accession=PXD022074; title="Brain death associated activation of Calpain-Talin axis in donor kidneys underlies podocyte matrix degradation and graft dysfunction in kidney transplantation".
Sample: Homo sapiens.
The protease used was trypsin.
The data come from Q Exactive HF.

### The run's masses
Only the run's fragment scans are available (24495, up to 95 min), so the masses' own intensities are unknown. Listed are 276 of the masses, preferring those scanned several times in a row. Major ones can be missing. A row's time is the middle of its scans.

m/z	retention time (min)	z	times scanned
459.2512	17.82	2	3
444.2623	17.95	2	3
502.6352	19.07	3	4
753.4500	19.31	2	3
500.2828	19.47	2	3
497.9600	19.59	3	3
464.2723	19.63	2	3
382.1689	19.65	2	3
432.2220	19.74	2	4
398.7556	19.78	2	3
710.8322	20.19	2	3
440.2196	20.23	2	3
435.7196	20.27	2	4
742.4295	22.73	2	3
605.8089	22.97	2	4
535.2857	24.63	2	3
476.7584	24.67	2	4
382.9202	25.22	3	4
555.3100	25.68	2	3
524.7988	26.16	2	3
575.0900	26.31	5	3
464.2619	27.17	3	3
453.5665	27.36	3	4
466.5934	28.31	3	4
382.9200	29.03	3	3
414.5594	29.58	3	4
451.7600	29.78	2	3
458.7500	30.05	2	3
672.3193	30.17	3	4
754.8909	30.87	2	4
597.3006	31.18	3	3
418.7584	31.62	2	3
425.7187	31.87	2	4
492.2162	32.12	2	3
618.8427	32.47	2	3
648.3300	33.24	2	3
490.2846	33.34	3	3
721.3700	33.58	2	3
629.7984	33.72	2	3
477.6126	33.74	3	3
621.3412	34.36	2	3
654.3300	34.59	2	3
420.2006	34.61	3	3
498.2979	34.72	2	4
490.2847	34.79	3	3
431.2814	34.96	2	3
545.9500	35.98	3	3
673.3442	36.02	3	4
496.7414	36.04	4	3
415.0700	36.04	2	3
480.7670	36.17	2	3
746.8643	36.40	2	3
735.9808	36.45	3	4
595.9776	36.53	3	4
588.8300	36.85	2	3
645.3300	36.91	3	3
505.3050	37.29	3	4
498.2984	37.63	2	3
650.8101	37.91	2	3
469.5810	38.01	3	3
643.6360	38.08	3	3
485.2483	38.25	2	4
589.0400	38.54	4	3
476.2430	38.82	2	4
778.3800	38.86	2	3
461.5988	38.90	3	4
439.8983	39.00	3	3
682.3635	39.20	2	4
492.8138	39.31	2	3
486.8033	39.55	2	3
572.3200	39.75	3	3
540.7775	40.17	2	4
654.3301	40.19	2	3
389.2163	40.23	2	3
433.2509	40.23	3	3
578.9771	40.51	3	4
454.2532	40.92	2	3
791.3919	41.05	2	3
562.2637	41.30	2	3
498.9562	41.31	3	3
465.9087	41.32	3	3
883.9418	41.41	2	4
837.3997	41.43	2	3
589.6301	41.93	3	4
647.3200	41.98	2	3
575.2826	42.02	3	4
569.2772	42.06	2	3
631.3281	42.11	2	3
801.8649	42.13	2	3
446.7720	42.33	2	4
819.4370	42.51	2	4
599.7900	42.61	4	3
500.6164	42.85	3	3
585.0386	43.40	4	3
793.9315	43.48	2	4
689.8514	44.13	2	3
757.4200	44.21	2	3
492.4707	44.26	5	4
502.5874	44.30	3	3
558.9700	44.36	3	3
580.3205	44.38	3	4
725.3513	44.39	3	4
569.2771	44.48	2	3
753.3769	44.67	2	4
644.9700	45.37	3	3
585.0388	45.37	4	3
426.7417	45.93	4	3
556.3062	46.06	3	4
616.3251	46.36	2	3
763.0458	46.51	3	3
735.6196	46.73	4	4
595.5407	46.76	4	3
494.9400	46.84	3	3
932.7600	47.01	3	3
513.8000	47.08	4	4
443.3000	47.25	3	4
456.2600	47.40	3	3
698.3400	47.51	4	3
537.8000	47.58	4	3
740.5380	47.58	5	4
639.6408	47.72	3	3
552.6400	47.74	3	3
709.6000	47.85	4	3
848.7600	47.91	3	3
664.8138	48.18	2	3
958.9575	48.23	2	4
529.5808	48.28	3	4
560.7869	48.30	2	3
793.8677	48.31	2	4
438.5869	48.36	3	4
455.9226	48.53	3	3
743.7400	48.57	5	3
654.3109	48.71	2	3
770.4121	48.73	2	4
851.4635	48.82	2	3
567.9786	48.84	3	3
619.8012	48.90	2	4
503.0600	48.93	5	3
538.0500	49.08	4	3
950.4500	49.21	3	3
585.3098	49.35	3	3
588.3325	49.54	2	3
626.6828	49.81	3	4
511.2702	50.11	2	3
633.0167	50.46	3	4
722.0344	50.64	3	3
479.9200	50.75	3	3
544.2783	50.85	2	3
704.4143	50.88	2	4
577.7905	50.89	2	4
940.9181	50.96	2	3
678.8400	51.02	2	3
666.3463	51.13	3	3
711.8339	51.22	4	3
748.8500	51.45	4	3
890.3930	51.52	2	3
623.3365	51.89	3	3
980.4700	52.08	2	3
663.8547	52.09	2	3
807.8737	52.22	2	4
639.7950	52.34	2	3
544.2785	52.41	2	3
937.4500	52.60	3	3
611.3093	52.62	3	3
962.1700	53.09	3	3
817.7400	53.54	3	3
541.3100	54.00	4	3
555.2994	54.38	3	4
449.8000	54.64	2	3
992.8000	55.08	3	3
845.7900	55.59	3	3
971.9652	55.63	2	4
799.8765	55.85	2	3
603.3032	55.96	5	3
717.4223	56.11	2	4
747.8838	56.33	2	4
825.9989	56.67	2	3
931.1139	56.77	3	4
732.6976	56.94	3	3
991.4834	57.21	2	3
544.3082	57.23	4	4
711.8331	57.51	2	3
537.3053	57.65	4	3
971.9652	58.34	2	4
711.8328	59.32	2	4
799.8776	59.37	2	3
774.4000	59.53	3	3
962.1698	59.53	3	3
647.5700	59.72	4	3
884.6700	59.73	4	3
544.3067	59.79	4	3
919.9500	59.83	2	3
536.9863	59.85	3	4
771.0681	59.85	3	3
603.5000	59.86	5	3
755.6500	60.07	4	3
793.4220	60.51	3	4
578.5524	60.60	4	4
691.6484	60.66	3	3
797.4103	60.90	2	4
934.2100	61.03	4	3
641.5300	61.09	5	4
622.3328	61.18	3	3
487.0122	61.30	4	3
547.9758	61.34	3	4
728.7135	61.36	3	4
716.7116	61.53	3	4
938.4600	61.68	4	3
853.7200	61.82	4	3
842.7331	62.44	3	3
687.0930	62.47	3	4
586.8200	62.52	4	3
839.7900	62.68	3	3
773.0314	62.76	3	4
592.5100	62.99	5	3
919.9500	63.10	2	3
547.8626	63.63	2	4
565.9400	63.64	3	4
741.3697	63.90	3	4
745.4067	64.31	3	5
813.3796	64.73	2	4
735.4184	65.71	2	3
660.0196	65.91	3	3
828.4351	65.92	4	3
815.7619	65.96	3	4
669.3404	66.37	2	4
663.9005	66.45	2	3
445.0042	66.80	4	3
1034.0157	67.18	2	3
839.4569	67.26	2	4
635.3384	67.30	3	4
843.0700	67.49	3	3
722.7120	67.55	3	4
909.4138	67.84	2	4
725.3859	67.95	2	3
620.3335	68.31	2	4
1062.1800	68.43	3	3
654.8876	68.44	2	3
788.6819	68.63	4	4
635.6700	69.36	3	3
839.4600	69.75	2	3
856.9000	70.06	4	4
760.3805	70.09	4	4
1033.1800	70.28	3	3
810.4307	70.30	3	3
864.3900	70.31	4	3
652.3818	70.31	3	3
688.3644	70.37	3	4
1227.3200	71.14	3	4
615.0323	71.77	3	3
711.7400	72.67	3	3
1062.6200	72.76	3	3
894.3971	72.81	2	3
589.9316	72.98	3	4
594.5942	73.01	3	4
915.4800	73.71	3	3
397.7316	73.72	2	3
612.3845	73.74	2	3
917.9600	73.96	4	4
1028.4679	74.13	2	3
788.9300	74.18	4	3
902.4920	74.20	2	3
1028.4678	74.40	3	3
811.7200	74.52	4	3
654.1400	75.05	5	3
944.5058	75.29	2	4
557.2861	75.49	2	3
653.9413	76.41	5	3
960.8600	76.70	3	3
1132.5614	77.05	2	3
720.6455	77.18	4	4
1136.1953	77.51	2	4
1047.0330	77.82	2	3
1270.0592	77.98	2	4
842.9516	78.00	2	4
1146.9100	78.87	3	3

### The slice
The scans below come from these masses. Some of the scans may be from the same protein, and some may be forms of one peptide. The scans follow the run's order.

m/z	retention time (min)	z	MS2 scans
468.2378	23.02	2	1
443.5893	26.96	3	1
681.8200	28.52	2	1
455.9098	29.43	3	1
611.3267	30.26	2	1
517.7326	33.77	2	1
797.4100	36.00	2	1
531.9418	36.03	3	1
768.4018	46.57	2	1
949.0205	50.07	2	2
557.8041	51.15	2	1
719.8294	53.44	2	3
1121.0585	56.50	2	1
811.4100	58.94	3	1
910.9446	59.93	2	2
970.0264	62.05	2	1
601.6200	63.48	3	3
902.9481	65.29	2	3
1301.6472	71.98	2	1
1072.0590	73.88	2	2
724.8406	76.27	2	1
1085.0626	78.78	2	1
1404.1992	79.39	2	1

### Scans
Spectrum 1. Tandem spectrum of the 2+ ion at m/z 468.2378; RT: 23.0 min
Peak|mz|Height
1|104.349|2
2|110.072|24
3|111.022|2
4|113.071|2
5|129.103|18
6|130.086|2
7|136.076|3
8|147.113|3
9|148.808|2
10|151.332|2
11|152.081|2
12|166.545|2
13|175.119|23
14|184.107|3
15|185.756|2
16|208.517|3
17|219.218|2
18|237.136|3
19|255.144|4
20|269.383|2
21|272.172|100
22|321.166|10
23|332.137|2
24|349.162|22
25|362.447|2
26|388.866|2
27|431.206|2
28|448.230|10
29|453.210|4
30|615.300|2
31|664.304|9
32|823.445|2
Candidates, best first: {"(+26)-NAHVTDPR": 0.80}
Protein: NADH dehydrogenase [ubiquinone] 1 alpha subcomplex subunit 6 (NDUFA6, P56556), if the peptide is right
Fragment matches: 110.072 Imm-H; 113.071 a1; 175.119 y1; 184.107 a2; 237.136 int. HV; 255.144 y2-NH3; 272.172 y2; 321.166 a3; 332.137 b3-NH3; 349.162 b3; 431.206 b4-NH3; 448.230 b4; 453.210 int. HVTD; 664.304 b6

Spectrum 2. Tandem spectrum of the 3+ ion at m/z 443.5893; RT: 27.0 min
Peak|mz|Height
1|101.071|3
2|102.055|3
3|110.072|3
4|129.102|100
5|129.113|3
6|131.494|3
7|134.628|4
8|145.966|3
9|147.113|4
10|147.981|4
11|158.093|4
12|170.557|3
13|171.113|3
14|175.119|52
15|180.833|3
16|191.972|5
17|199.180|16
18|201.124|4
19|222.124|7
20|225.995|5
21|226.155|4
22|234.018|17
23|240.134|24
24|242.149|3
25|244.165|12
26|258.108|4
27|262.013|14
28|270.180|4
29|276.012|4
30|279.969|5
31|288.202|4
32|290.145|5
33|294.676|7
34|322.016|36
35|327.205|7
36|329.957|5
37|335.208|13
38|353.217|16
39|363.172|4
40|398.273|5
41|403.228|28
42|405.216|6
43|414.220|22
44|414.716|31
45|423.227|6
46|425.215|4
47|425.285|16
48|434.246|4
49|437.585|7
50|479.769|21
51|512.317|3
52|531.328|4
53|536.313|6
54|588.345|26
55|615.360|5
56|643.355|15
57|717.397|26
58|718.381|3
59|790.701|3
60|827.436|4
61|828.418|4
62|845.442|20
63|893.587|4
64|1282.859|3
Candidates, best first: {"EKLIQEGKLDR": 0.99}
Protein: NADH dehydrogenase [ubiquinone] 1 beta subcomplex subunit 4 (NDUFB4, O95168)
Fragment matches: 101.071 Imm-Q; 102.055 a1; 129.113 Imm-R; 158.093 y1-NH3; 175.119 y1; 240.134 b2-H2O; 242.149 int. IQ; 258.108 int. QE; 290.145 y2; 294.676 y5++; 353.217 b3-H2O; 403.228 y3; 414.220 y7-H2O++; 414.716 y7-NH3++; 423.227 y7++; 437.585 precursor-H2O+++; 479.769 y8++; 531.328 y4; 536.313 y9++; 588.345 y5; 717.397 y6; 827.436 y7-H2O; 828.418 y7-NH3; 845.442 y7

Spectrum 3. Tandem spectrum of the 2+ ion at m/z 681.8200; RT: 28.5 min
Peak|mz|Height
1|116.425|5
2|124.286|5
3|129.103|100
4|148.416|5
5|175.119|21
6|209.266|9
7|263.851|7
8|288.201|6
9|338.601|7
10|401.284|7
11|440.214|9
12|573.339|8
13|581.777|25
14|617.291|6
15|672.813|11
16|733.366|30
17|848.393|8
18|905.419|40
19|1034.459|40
Candidates, best first: {"EAKEGDC(cam)GDILR": 0.99}
Protein: Thialysine N-epsilon-acetyltransferase (SAT2, Q96F10)
Fragment matches: 175.119 y1; 288.201 y2; 401.284 y3; 440.214 b4-H2O; 573.339 y5; 581.777 y10++; 617.291 y11++; 672.813 precursor-H2O++; 733.366 y6; 848.393 y7; 905.419 y8; 1034.459 y9

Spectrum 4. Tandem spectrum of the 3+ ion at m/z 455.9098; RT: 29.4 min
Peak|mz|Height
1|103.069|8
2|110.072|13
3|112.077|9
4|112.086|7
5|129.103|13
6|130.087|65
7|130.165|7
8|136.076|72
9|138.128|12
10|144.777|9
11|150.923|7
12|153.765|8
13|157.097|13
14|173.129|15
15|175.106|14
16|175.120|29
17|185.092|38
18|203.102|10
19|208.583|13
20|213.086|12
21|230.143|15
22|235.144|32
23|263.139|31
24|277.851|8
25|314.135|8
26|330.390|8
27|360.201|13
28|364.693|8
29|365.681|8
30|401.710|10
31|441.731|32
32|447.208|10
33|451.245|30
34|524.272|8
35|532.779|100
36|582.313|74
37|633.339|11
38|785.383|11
Candidates, best first: {"TTVYVVEDQRR": 0.99}
Protein: Cysteine-rich and transmembrane domain-containing protein 1 (CYSTM1, Q9H1C7)
Fragment matches: 112.086 Imm-R-NH3; 136.076 Imm-Y; 175.106 a2; 175.120 y1; 185.092 b2-H2O; 203.102 b2; 230.143 y3++; 235.144 int. VY-CO; 263.139 int. VY; 401.710 y6++; 451.245 y7++; 524.272 y8-NH3++; 532.779 y8++; 582.313 y9++; 785.383 y6-NH3

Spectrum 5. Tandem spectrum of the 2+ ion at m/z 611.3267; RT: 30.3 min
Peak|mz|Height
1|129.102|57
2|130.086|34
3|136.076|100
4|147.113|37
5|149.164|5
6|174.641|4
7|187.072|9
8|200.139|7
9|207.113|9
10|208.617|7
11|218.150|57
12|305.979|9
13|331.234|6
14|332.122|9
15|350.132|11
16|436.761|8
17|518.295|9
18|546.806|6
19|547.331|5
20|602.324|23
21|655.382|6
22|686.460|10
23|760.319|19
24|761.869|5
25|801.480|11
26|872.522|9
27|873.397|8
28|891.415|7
Candidates, best first: {"EGYADKNLIAK": 0.99}
Protein: Protein BUD31 homolog (BUD31, P41223)
Fragment matches: 129.102 y1-H2O; 130.086 y1-NH3; 136.076 Imm-Y; 147.113 y1; 187.072 b2; 200.139 y2-H2O; 218.150 y2; 331.234 y3; 332.122 b3-H2O; 350.132 b3; 436.761 y8++; 518.295 y9++; 546.806 y10++; 602.324 precursor-H2O++; 686.460 y6; 760.319 b7-H2O; 801.480 y7; 872.522 y8; 891.415 b8

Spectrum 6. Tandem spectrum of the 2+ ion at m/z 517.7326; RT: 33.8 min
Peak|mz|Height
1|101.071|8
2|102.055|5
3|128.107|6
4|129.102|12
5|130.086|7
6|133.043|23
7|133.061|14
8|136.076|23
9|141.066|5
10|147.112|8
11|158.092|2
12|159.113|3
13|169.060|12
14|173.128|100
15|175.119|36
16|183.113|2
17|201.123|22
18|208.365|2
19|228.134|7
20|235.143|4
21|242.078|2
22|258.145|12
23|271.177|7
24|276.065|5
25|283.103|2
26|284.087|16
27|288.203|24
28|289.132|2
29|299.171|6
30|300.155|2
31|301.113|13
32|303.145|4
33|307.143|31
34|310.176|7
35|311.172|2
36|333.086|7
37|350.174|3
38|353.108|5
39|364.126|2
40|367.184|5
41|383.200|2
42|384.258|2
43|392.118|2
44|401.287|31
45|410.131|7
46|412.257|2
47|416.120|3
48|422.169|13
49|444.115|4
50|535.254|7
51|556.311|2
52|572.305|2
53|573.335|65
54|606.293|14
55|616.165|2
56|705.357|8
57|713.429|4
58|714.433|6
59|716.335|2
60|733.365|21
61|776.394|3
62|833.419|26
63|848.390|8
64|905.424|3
Compared with scan 3, the neutral mass is about 328.17 Da lighter. The peaks in common include scan 3's y1, y2, y3, y5, y6 and y7.
Candidates, best first: {"EGDC(cam)GDILR": 0.99}
Protein: Thialysine N-epsilon-acetyltransferase (SAT2, Q96F10)
Fragment matches: 102.055 a1; 133.043 Imm-C(cam); 158.092 y1-NH3; 169.060 b2-H2O; 175.119 y1; 271.177 y2-NH3; 284.087 b3-H2O; 288.203 y2; 333.086 int. GDC(cam); 367.184 y6++; 384.258 y3-NH3; 401.287 y3; 444.115 b4-H2O; 556.311 y5-NH3; 573.335 y5; 616.165 b6-H2O; 716.335 y6-NH3; 733.365 y6; 848.390 y7

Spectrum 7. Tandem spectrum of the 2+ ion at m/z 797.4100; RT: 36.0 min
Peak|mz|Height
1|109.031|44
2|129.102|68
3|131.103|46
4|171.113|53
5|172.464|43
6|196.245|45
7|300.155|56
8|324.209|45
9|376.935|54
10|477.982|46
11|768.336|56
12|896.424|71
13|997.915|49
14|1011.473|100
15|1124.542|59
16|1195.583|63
Candidates, best first: {"VAEVALDKGC(cam)SQFR(me)": 0.60, "VAEVALDK(me)GC(cam)SQFR": 0.25}
Protein: Thialysine N-epsilon-acetyltransferase (SAT2, Q96F10)
Fragment matches (first sequence): 171.113 b2; 300.155 b3; 768.336 y6; 896.424 y7; 1011.473 y8; 1124.542 y9; 1195.583 y10

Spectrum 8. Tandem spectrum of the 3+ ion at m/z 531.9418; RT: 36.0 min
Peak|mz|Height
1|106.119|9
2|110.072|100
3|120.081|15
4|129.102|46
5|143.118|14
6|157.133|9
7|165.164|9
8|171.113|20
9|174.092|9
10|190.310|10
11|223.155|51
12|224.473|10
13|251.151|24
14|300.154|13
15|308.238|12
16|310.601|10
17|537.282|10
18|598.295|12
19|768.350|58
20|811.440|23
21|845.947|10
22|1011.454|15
Candidates, best first: {"VAEVALDKGC(pam)SQFR": 0.40}
Protein: Thialysine N-epsilon-acetyltransferase (SAT2, Q96F10), if the peptide is right
Fragment matches: 120.081 Imm-F; 143.118 a2; 171.113 b2; 300.154 b3; 537.282 y4; 598.295 y10++; 768.350 y6; 1011.454 y8

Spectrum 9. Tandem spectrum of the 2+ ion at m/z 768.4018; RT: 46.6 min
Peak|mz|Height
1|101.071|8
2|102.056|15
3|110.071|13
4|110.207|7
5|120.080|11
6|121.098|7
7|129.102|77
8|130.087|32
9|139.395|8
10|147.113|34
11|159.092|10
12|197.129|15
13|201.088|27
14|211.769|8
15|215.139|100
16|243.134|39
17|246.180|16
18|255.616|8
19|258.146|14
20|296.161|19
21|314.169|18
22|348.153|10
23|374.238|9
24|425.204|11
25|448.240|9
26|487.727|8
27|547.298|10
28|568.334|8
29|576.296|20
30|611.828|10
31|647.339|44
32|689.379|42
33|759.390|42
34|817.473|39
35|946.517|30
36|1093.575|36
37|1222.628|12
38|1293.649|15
Candidates, best first: {"ELAEFEKLSDQVK": 0.99}
Protein: Thialysine N-epsilon-acetyltransferase (SAT2, Q96F10)
Fragment matches: 101.071 Imm-Q; 102.056 a1; 120.080 Imm-F; 129.102 y1-H2O; 130.087 y1-NH3; 147.113 y1; 201.088 int. AE; 215.139 a2; 243.134 b2; 246.180 y2; 258.146 int. EK; 296.161 b3-H2O; 314.169 b3; 348.153 int. AEF; 374.238 y3; 425.204 b4-H2O; 547.298 y9++; 576.296 y5; 647.339 y11++; 689.379 y6; 759.390 precursor-H2O++; 817.473 y7; 946.517 y8; 1093.575 y9; 1222.628 y10; 1293.649 y11

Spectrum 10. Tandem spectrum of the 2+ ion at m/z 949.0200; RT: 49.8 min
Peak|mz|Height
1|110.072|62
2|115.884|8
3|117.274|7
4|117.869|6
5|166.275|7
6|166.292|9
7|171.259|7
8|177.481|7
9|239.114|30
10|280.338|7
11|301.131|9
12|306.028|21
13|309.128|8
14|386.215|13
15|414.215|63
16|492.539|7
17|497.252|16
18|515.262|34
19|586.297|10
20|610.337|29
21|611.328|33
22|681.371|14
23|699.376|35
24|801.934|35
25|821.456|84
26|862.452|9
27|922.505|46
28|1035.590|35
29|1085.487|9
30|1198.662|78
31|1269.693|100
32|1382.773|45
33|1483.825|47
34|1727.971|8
Candidates, best first: {"IYHTIAYLTPLPQPNR": 0.99}
Protein: Microsomal glutathione S-transferase 1 (MGST1, P10620)
Fragment matches: 110.072 Imm-H; 239.114 int. HT; 301.131 int. YH; 386.215 y3; 414.215 b3; 497.252 b4-H2O; 515.262 b4; 610.337 b5-H2O; 611.328 y5; 681.371 b6-H2O; 699.376 b6; 801.934 y14-H2O++; 821.456 y7; 862.452 b7; 922.505 y8; 1035.590 y9; 1198.662 y10; 1269.693 y11; 1382.773 y12; 1483.825 y13

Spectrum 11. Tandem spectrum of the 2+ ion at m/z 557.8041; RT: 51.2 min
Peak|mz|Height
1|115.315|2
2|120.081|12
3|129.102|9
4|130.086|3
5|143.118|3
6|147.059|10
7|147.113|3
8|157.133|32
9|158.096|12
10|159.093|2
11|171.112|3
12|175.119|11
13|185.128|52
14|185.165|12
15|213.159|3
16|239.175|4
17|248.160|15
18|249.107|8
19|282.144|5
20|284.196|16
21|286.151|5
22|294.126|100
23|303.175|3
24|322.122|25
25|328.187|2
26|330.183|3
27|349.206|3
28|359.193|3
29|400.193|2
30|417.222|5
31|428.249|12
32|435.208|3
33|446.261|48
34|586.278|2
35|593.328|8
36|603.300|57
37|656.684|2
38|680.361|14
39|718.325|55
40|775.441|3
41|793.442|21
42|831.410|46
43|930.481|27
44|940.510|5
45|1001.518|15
Candidates, best first: {"LAVLDWNQR": 0.99}
Protein: Thialysine N-epsilon-acetyltransferase (SAT2, Q96F10)
Fragment matches: 143.118 int. AV-CO; 157.133 a2; 159.093 Imm-W; 171.112 int. AV; 175.119 y1; 185.128 b2; 185.165 int. VL-CO; 213.159 int. VL; 284.196 b3; 286.151 y2-NH3; 303.175 y2; 328.187 int. VLD; 400.193 y3-NH3; 417.222 y3; 586.278 y4-NH3; 603.300 y4; 718.325 y5; 831.410 y6; 930.481 y7; 1001.518 y8

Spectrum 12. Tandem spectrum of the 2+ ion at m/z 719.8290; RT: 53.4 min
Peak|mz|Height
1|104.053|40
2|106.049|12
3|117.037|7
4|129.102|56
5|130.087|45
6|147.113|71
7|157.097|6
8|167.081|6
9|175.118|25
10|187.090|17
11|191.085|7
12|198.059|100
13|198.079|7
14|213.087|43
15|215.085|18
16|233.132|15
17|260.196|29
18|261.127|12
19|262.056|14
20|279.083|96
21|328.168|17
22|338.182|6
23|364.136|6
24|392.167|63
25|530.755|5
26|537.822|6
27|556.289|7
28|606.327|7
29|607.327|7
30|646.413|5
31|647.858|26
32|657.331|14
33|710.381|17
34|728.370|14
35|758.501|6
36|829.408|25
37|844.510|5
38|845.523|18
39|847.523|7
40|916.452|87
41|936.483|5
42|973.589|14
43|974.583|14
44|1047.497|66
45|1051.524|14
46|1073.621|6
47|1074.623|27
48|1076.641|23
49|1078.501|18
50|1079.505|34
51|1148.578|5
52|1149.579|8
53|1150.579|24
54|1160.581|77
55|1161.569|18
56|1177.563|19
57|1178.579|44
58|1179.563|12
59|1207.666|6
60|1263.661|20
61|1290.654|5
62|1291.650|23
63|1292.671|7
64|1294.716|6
Candidates, best first: {"MM(ox)LMSTATAFYR": 0.80, "M(ox)MLMSTATAFYR": 0.15}
Protein: Microsomal glutathione S-transferase 1 (MGST1, P10620)
Fragment matches (first sequence): 104.053 Imm-M; 175.118 y1; 215.085 b2-CH4SO; 279.083 b2; 328.168 b3-CH4SO; 338.182 y2; 392.167 b3; 556.289 y4; 657.331 y5; 728.370 y6; 829.408 y7; 916.452 y8; 1047.497 y9; 1160.581 y10

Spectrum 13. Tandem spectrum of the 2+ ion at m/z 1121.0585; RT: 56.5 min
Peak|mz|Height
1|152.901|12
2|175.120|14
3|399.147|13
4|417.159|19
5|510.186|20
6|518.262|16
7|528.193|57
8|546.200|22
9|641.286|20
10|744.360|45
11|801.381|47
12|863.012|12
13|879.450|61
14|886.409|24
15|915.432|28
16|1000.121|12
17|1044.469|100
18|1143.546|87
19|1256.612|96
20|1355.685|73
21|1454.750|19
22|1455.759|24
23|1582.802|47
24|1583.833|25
Candidates, best first: {"EADTEIQVVLVENGPETGGAGR": 0.99}
Protein: Protein amnionless (AMN, Q9BXJ7)
Fragment matches: 175.120 y1; 399.147 b4-H2O; 417.159 b4; 518.262 y6; 528.193 b5-H2O; 546.200 b5; 641.286 b6-H2O; 744.360 y8; 801.381 y9; 886.409 b8; 915.432 y10; 1044.469 y11; 1143.546 y12; 1256.612 y13; 1355.685 y14; 1454.750 y15; 1455.759 y15 isotope; 1582.802 y16

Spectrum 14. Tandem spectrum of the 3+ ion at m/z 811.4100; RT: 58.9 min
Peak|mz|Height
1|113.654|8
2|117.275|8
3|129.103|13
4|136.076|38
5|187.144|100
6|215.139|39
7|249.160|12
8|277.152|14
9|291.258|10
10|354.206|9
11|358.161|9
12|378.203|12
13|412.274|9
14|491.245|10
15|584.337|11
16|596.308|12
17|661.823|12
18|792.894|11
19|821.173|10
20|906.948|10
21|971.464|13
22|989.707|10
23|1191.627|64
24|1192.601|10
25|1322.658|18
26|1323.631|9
Candidates, best first: {"TIYLEDIYVMPEYRGQGIGSK": 0.90}
Protein: Thialysine N-epsilon-acetyltransferase (SAT2, Q96F10)
Fragment matches: 129.103 y1-H2O; 136.076 Imm-Y; 187.144 a2; 215.139 b2; 249.160 int. IY-CO; 277.152 int. IY; 358.161 int. LED; 378.203 b3; 491.245 int. DIYV; 596.308 y11++; 661.823 y12++; 792.894 y14++; 906.948 y16++; 971.464 y17++; 1191.627 y11; 1322.658 y12

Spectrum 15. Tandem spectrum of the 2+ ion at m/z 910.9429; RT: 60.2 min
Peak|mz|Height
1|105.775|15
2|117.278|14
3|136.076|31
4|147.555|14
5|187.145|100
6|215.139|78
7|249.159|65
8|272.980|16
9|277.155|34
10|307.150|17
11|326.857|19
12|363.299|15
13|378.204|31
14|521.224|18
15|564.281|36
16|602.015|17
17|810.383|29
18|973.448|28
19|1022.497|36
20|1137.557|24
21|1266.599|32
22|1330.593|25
Candidates, best first: {"TIYLEDIYVM(ox)PEYR": 0.90}
Protein: Thialysine N-epsilon-acetyltransferase (SAT2, Q96F10)
Fragment matches: 136.076 Imm-Y; 187.145 a2; 215.139 b2; 249.159 int. IY-CO; 277.155 int. IY; 378.204 b3; 521.224 int. YLED; 564.281 y4; 810.383 y6; 973.448 y7; 1137.557 y9-CH4SO; 1266.599 y10-CH4SO; 1330.593 y10

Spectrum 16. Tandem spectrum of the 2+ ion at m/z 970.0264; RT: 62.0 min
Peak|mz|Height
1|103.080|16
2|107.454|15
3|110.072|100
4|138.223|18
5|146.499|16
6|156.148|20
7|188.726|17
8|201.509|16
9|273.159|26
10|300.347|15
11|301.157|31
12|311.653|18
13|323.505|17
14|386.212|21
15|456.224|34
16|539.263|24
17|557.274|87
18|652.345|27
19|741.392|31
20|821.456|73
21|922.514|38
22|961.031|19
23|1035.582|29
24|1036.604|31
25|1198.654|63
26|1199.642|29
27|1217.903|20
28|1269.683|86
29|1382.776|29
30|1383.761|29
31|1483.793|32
Relative to scan 10, the neutral mass is about 42.01 Da heavier. The peaks in common include scan 10's y3, y7, y8, y9, y10, y11 and y12. Shifted by that mass: scan 10's b3 to 456.224, b4 to 557.274, b6 to 741.392.
Candidates, best first: {"(ac)-IYHTIAYLTPLPQPNR": 0.85}
Protein: Microsomal glutathione S-transferase 1 (MGST1, P10620)
Fragment matches: 110.072 Imm-H; 301.157 b2-H2O; 386.212 y3; 456.224 b3; 539.263 b4-H2O; 557.274 b4; 652.345 b5-H2O; 741.392 b6; 821.456 y7; 922.514 y8; 961.031 precursor-H2O++; 1035.582 y9; 1198.654 y10; 1269.683 y11; 1382.776 y12

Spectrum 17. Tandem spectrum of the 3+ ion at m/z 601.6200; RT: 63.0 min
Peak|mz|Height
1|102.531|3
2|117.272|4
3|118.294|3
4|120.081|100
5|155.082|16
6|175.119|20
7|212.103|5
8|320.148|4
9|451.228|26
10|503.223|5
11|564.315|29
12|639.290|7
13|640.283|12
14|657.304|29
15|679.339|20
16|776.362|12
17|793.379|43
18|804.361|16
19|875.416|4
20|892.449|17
Candidates, best first: unassigned

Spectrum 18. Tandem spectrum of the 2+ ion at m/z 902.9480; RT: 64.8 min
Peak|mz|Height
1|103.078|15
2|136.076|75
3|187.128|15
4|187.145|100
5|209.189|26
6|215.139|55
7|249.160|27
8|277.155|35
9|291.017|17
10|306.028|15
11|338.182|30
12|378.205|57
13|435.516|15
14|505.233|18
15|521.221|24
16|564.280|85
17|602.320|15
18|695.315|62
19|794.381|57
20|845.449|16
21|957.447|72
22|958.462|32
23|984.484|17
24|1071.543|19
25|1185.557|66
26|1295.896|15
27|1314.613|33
Against scan 15, this peptide measures about 15.99 Da lighter. Recurring here: that scan's b2, b3 and y4. Shifted by that mass: that scan's y6 to 794.381, y7 to 957.447, y10 to 1314.613.
Candidates, best first: {"TIYLEDIYVMPEYR": 0.99}
Protein: Thialysine N-epsilon-acetyltransferase (SAT2, Q96F10)
Fragment matches: 136.076 Imm-Y; 187.145 a2; 215.139 b2; 249.160 int. IY-CO; 277.155 int. IY; 338.182 y2; 378.205 b3; 521.221 int. YLED; 564.280 y4; 602.320 b5-H2O; 695.315 y5; 794.381 y6; 957.447 y7; 1185.557 y9; 1314.613 y10

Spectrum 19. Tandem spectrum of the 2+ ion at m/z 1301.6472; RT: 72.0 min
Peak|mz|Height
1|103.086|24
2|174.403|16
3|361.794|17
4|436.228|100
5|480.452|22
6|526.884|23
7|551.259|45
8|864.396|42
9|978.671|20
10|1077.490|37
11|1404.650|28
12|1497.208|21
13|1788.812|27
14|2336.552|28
Candidates, best first: {"GDLEQLTSLLQNNVNVNAQN(deam)GFGR": 0.60}
Protein: Cyclin-dependent kinase 4 inhibitor C (CDKN2C, P42773), if the peptide is right
Fragment matches: 436.228 y4; 551.259 y5; 864.396 y8; 1077.490 y10; 1404.650 y13

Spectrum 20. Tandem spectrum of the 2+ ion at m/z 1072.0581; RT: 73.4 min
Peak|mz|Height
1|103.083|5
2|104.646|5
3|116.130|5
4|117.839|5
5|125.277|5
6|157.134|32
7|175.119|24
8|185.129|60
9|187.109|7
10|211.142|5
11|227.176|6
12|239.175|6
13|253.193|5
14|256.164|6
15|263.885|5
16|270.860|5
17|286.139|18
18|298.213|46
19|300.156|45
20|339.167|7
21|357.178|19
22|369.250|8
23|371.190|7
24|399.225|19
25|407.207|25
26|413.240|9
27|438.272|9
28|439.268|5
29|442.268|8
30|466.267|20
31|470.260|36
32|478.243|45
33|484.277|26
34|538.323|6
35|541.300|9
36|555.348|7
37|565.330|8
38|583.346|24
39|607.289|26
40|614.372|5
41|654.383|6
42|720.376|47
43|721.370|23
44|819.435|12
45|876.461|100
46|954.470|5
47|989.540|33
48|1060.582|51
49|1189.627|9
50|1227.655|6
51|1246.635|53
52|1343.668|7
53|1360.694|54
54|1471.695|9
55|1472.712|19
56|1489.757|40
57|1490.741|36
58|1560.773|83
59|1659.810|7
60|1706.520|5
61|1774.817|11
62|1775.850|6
Candidates, best first: {"ALLADVAENGEALGVLEATMR": 0.99}
Protein: Protein amnionless (AMN, Q9BXJ7)
Fragment matches: 157.134 a2; 175.119 y1; 185.129 b2; 227.176 int. LL; 286.139 int. ADV; 298.213 b3; 300.156 int. LAD; 357.178 int. ADVA; 369.250 b4; 371.190 int. GEAL; 399.225 int. LADV; 407.207 y3; 413.240 int. LLAD; 466.267 b5-H2O; 478.243 y4; 484.277 b5; 555.348 a6; 565.330 b6-H2O; 583.346 b6; 607.289 y5; 654.383 b7; 720.376 y6; 819.435 y7; 876.461 y8; 989.540 y9; 1060.582 y10; 1189.627 y11; 1246.635 y12; 1343.668 y13-NH3; 1360.694 y13; 1472.712 y14-NH3; 1560.773 y15

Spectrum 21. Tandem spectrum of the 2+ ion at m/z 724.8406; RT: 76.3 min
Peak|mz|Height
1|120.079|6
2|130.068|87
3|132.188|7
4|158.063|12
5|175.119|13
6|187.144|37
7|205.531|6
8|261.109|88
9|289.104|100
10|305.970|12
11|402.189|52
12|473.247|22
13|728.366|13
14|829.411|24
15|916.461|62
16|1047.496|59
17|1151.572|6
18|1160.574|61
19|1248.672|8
Candidates, best first: {"(+26)-MMLMSTATAFYR": 0.85}
Protein: Microsomal glutathione S-transferase 1 (MGST1, P10620)
Fragment matches: 120.079 Imm-F; 130.068 a1; 158.063 b1; 175.119 y1; 261.109 a2; 289.104 b2; 402.189 b3; 728.366 y6; 829.411 y7; 916.461 y8; 1047.496 y9; 1160.574 y10

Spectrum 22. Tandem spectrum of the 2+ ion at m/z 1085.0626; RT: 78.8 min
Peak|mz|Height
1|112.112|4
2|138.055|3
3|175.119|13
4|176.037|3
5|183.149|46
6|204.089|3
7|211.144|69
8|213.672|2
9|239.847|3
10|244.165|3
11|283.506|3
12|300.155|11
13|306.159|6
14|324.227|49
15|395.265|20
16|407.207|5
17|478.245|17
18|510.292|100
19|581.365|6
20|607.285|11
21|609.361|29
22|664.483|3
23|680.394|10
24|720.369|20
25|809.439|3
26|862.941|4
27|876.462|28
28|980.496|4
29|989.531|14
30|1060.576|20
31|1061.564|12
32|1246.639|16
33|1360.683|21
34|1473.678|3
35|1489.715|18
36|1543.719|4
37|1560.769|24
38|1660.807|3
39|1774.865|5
Against scan 20, this peptide measures about 26.01 Da heavier. Recurring here: scan 20's y5, y6, y8, y9, y10, y12, y13 and y15. Moved by the same mass: that scan's b2 to 211.144, b3 to 324.227, b4 to 395.265, b5 to 510.292, b6 to 609.361.
Candidates, best first: {"(+26)-ALLADVAENGEALGVLEATMR": 0.90}
Protein: Protein amnionless (AMN, Q9BXJ7)
Fragment matches: 175.119 y1; 183.149 a2; 211.144 b2; 300.155 int. LAD; 306.159 y2; 324.227 b3; 395.265 b4; 407.207 y3; 478.245 y4; 510.292 b5; 581.365 a6; 607.285 y5; 609.361 b6; 680.394 b7; 720.369 y6; 809.439 b8; 876.462 y8; 980.496 b10; 989.531 y9; 1060.576 y10; 1246.639 y12; 1360.683 y13; 1489.715 y14; 1543.719 y15-NH3; 1560.769 y15; 1774.865 y17

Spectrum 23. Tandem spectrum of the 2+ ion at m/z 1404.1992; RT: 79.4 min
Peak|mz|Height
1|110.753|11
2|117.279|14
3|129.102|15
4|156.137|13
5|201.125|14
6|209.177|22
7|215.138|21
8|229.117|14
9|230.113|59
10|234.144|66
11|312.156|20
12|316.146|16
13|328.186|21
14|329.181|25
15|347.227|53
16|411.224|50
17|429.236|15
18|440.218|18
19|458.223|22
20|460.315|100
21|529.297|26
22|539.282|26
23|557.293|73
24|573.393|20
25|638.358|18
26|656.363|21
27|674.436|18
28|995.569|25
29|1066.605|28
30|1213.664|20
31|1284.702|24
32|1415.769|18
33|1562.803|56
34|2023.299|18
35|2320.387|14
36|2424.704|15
Candidates, best first: {"VDLTQVMDDEVFMAFASYATIILSK": 0.99}
Protein: Microsomal glutathione S-transferase 1 (MGST1, P10620)
Fragment matches: 129.102 y1-H2O; 215.138 int. LT; 229.117 int. DL; 230.113 int. TQ; 234.144 y2; 328.186 b3; 329.181 int. TQV; 347.227 y3; 411.224 b4-H2O; 429.236 b4; 458.223 int. DLTQ; 460.315 y4; 529.297 a5; 539.282 b5-H2O; 557.293 b5; 573.393 y5; 638.358 b6-H2O; 656.363 b6; 674.436 y6; 995.569 y9; 1066.605 y10; 1213.664 y11; 1284.702 y12; 1415.769 y13; 1562.803 y14

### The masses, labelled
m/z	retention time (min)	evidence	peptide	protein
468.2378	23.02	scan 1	(+26)-NAHVTDPR (uncertain)	NDUFA6, if the peptide is right
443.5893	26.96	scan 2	EKLIQEGKLDR	NDUFB4
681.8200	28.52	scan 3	EAKEGDC(cam)GDILR	SAT2
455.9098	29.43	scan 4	TTVYVVEDQRR	CYSTM1
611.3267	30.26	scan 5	EGYADKNLIAK	BUD31
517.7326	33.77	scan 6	EGDC(cam)GDILR	SAT2
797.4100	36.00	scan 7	VAEVALDKGC(cam)SQFR(me) (site uncertain)	SAT2
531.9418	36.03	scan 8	VAEVALDKGC(pam)SQFR (only a guess)	SAT2, if the peptide is right
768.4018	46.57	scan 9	ELAEFEKLSDQVK	SAT2
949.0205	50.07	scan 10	IYHTIAYLTPLPQPNR	MGST1
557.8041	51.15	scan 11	LAVLDWNQR	SAT2
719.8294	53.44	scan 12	MM(ox)LMSTATAFYR (site uncertain)	MGST1
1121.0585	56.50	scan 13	EADTEIQVVLVENGPETGGAGR	AMN
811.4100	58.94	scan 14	TIYLEDIYVMPEYRGQGIGSK	SAT2
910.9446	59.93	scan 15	TIYLEDIYVM(ox)PEYR	SAT2
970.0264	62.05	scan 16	(ac)-IYHTIAYLTPLPQPNR	MGST1
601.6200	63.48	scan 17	unknown	-
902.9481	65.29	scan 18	TIYLEDIYVMPEYR	SAT2
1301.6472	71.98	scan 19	GDLEQLTSLLQNNVNVNAQN(deam)GFGR (uncertain)	CDKN2C, if the peptide is right
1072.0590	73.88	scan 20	ALLADVAENGEALGVLEATMR	AMN
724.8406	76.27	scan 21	(+26)-MMLMSTATAFYR	MGST1
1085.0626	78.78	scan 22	(+26)-ALLADVAENGEALGVLEATMR	AMN
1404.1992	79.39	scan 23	VDLTQVMDDEVFMAFASYATIILSK	MGST1

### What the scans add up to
- Scans 3, 6, 7, 9, 11, 14, 15 and 18: 7 peptides of Thialysine N-epsilon-acetyltransferase (SAT2, Q96F10). These scans cover residues 8-19, 23-35, 88-108 and 113-135 of its 170 residues. Scan 8 may belong here too.
- Scans 10, 12, 16, 21 and 23: 3 peptides of Microsomal glutathione S-transferase 1 (MGST1, P10620). These scans cover residues 2-38 and 115-130 of its 155 residues.
- Scans 13, 20 and 22: 2 peptides of Protein amnionless (AMN, Q9BXJ7). These scans cover residues 302-323 and 327-347 of its 453 residues.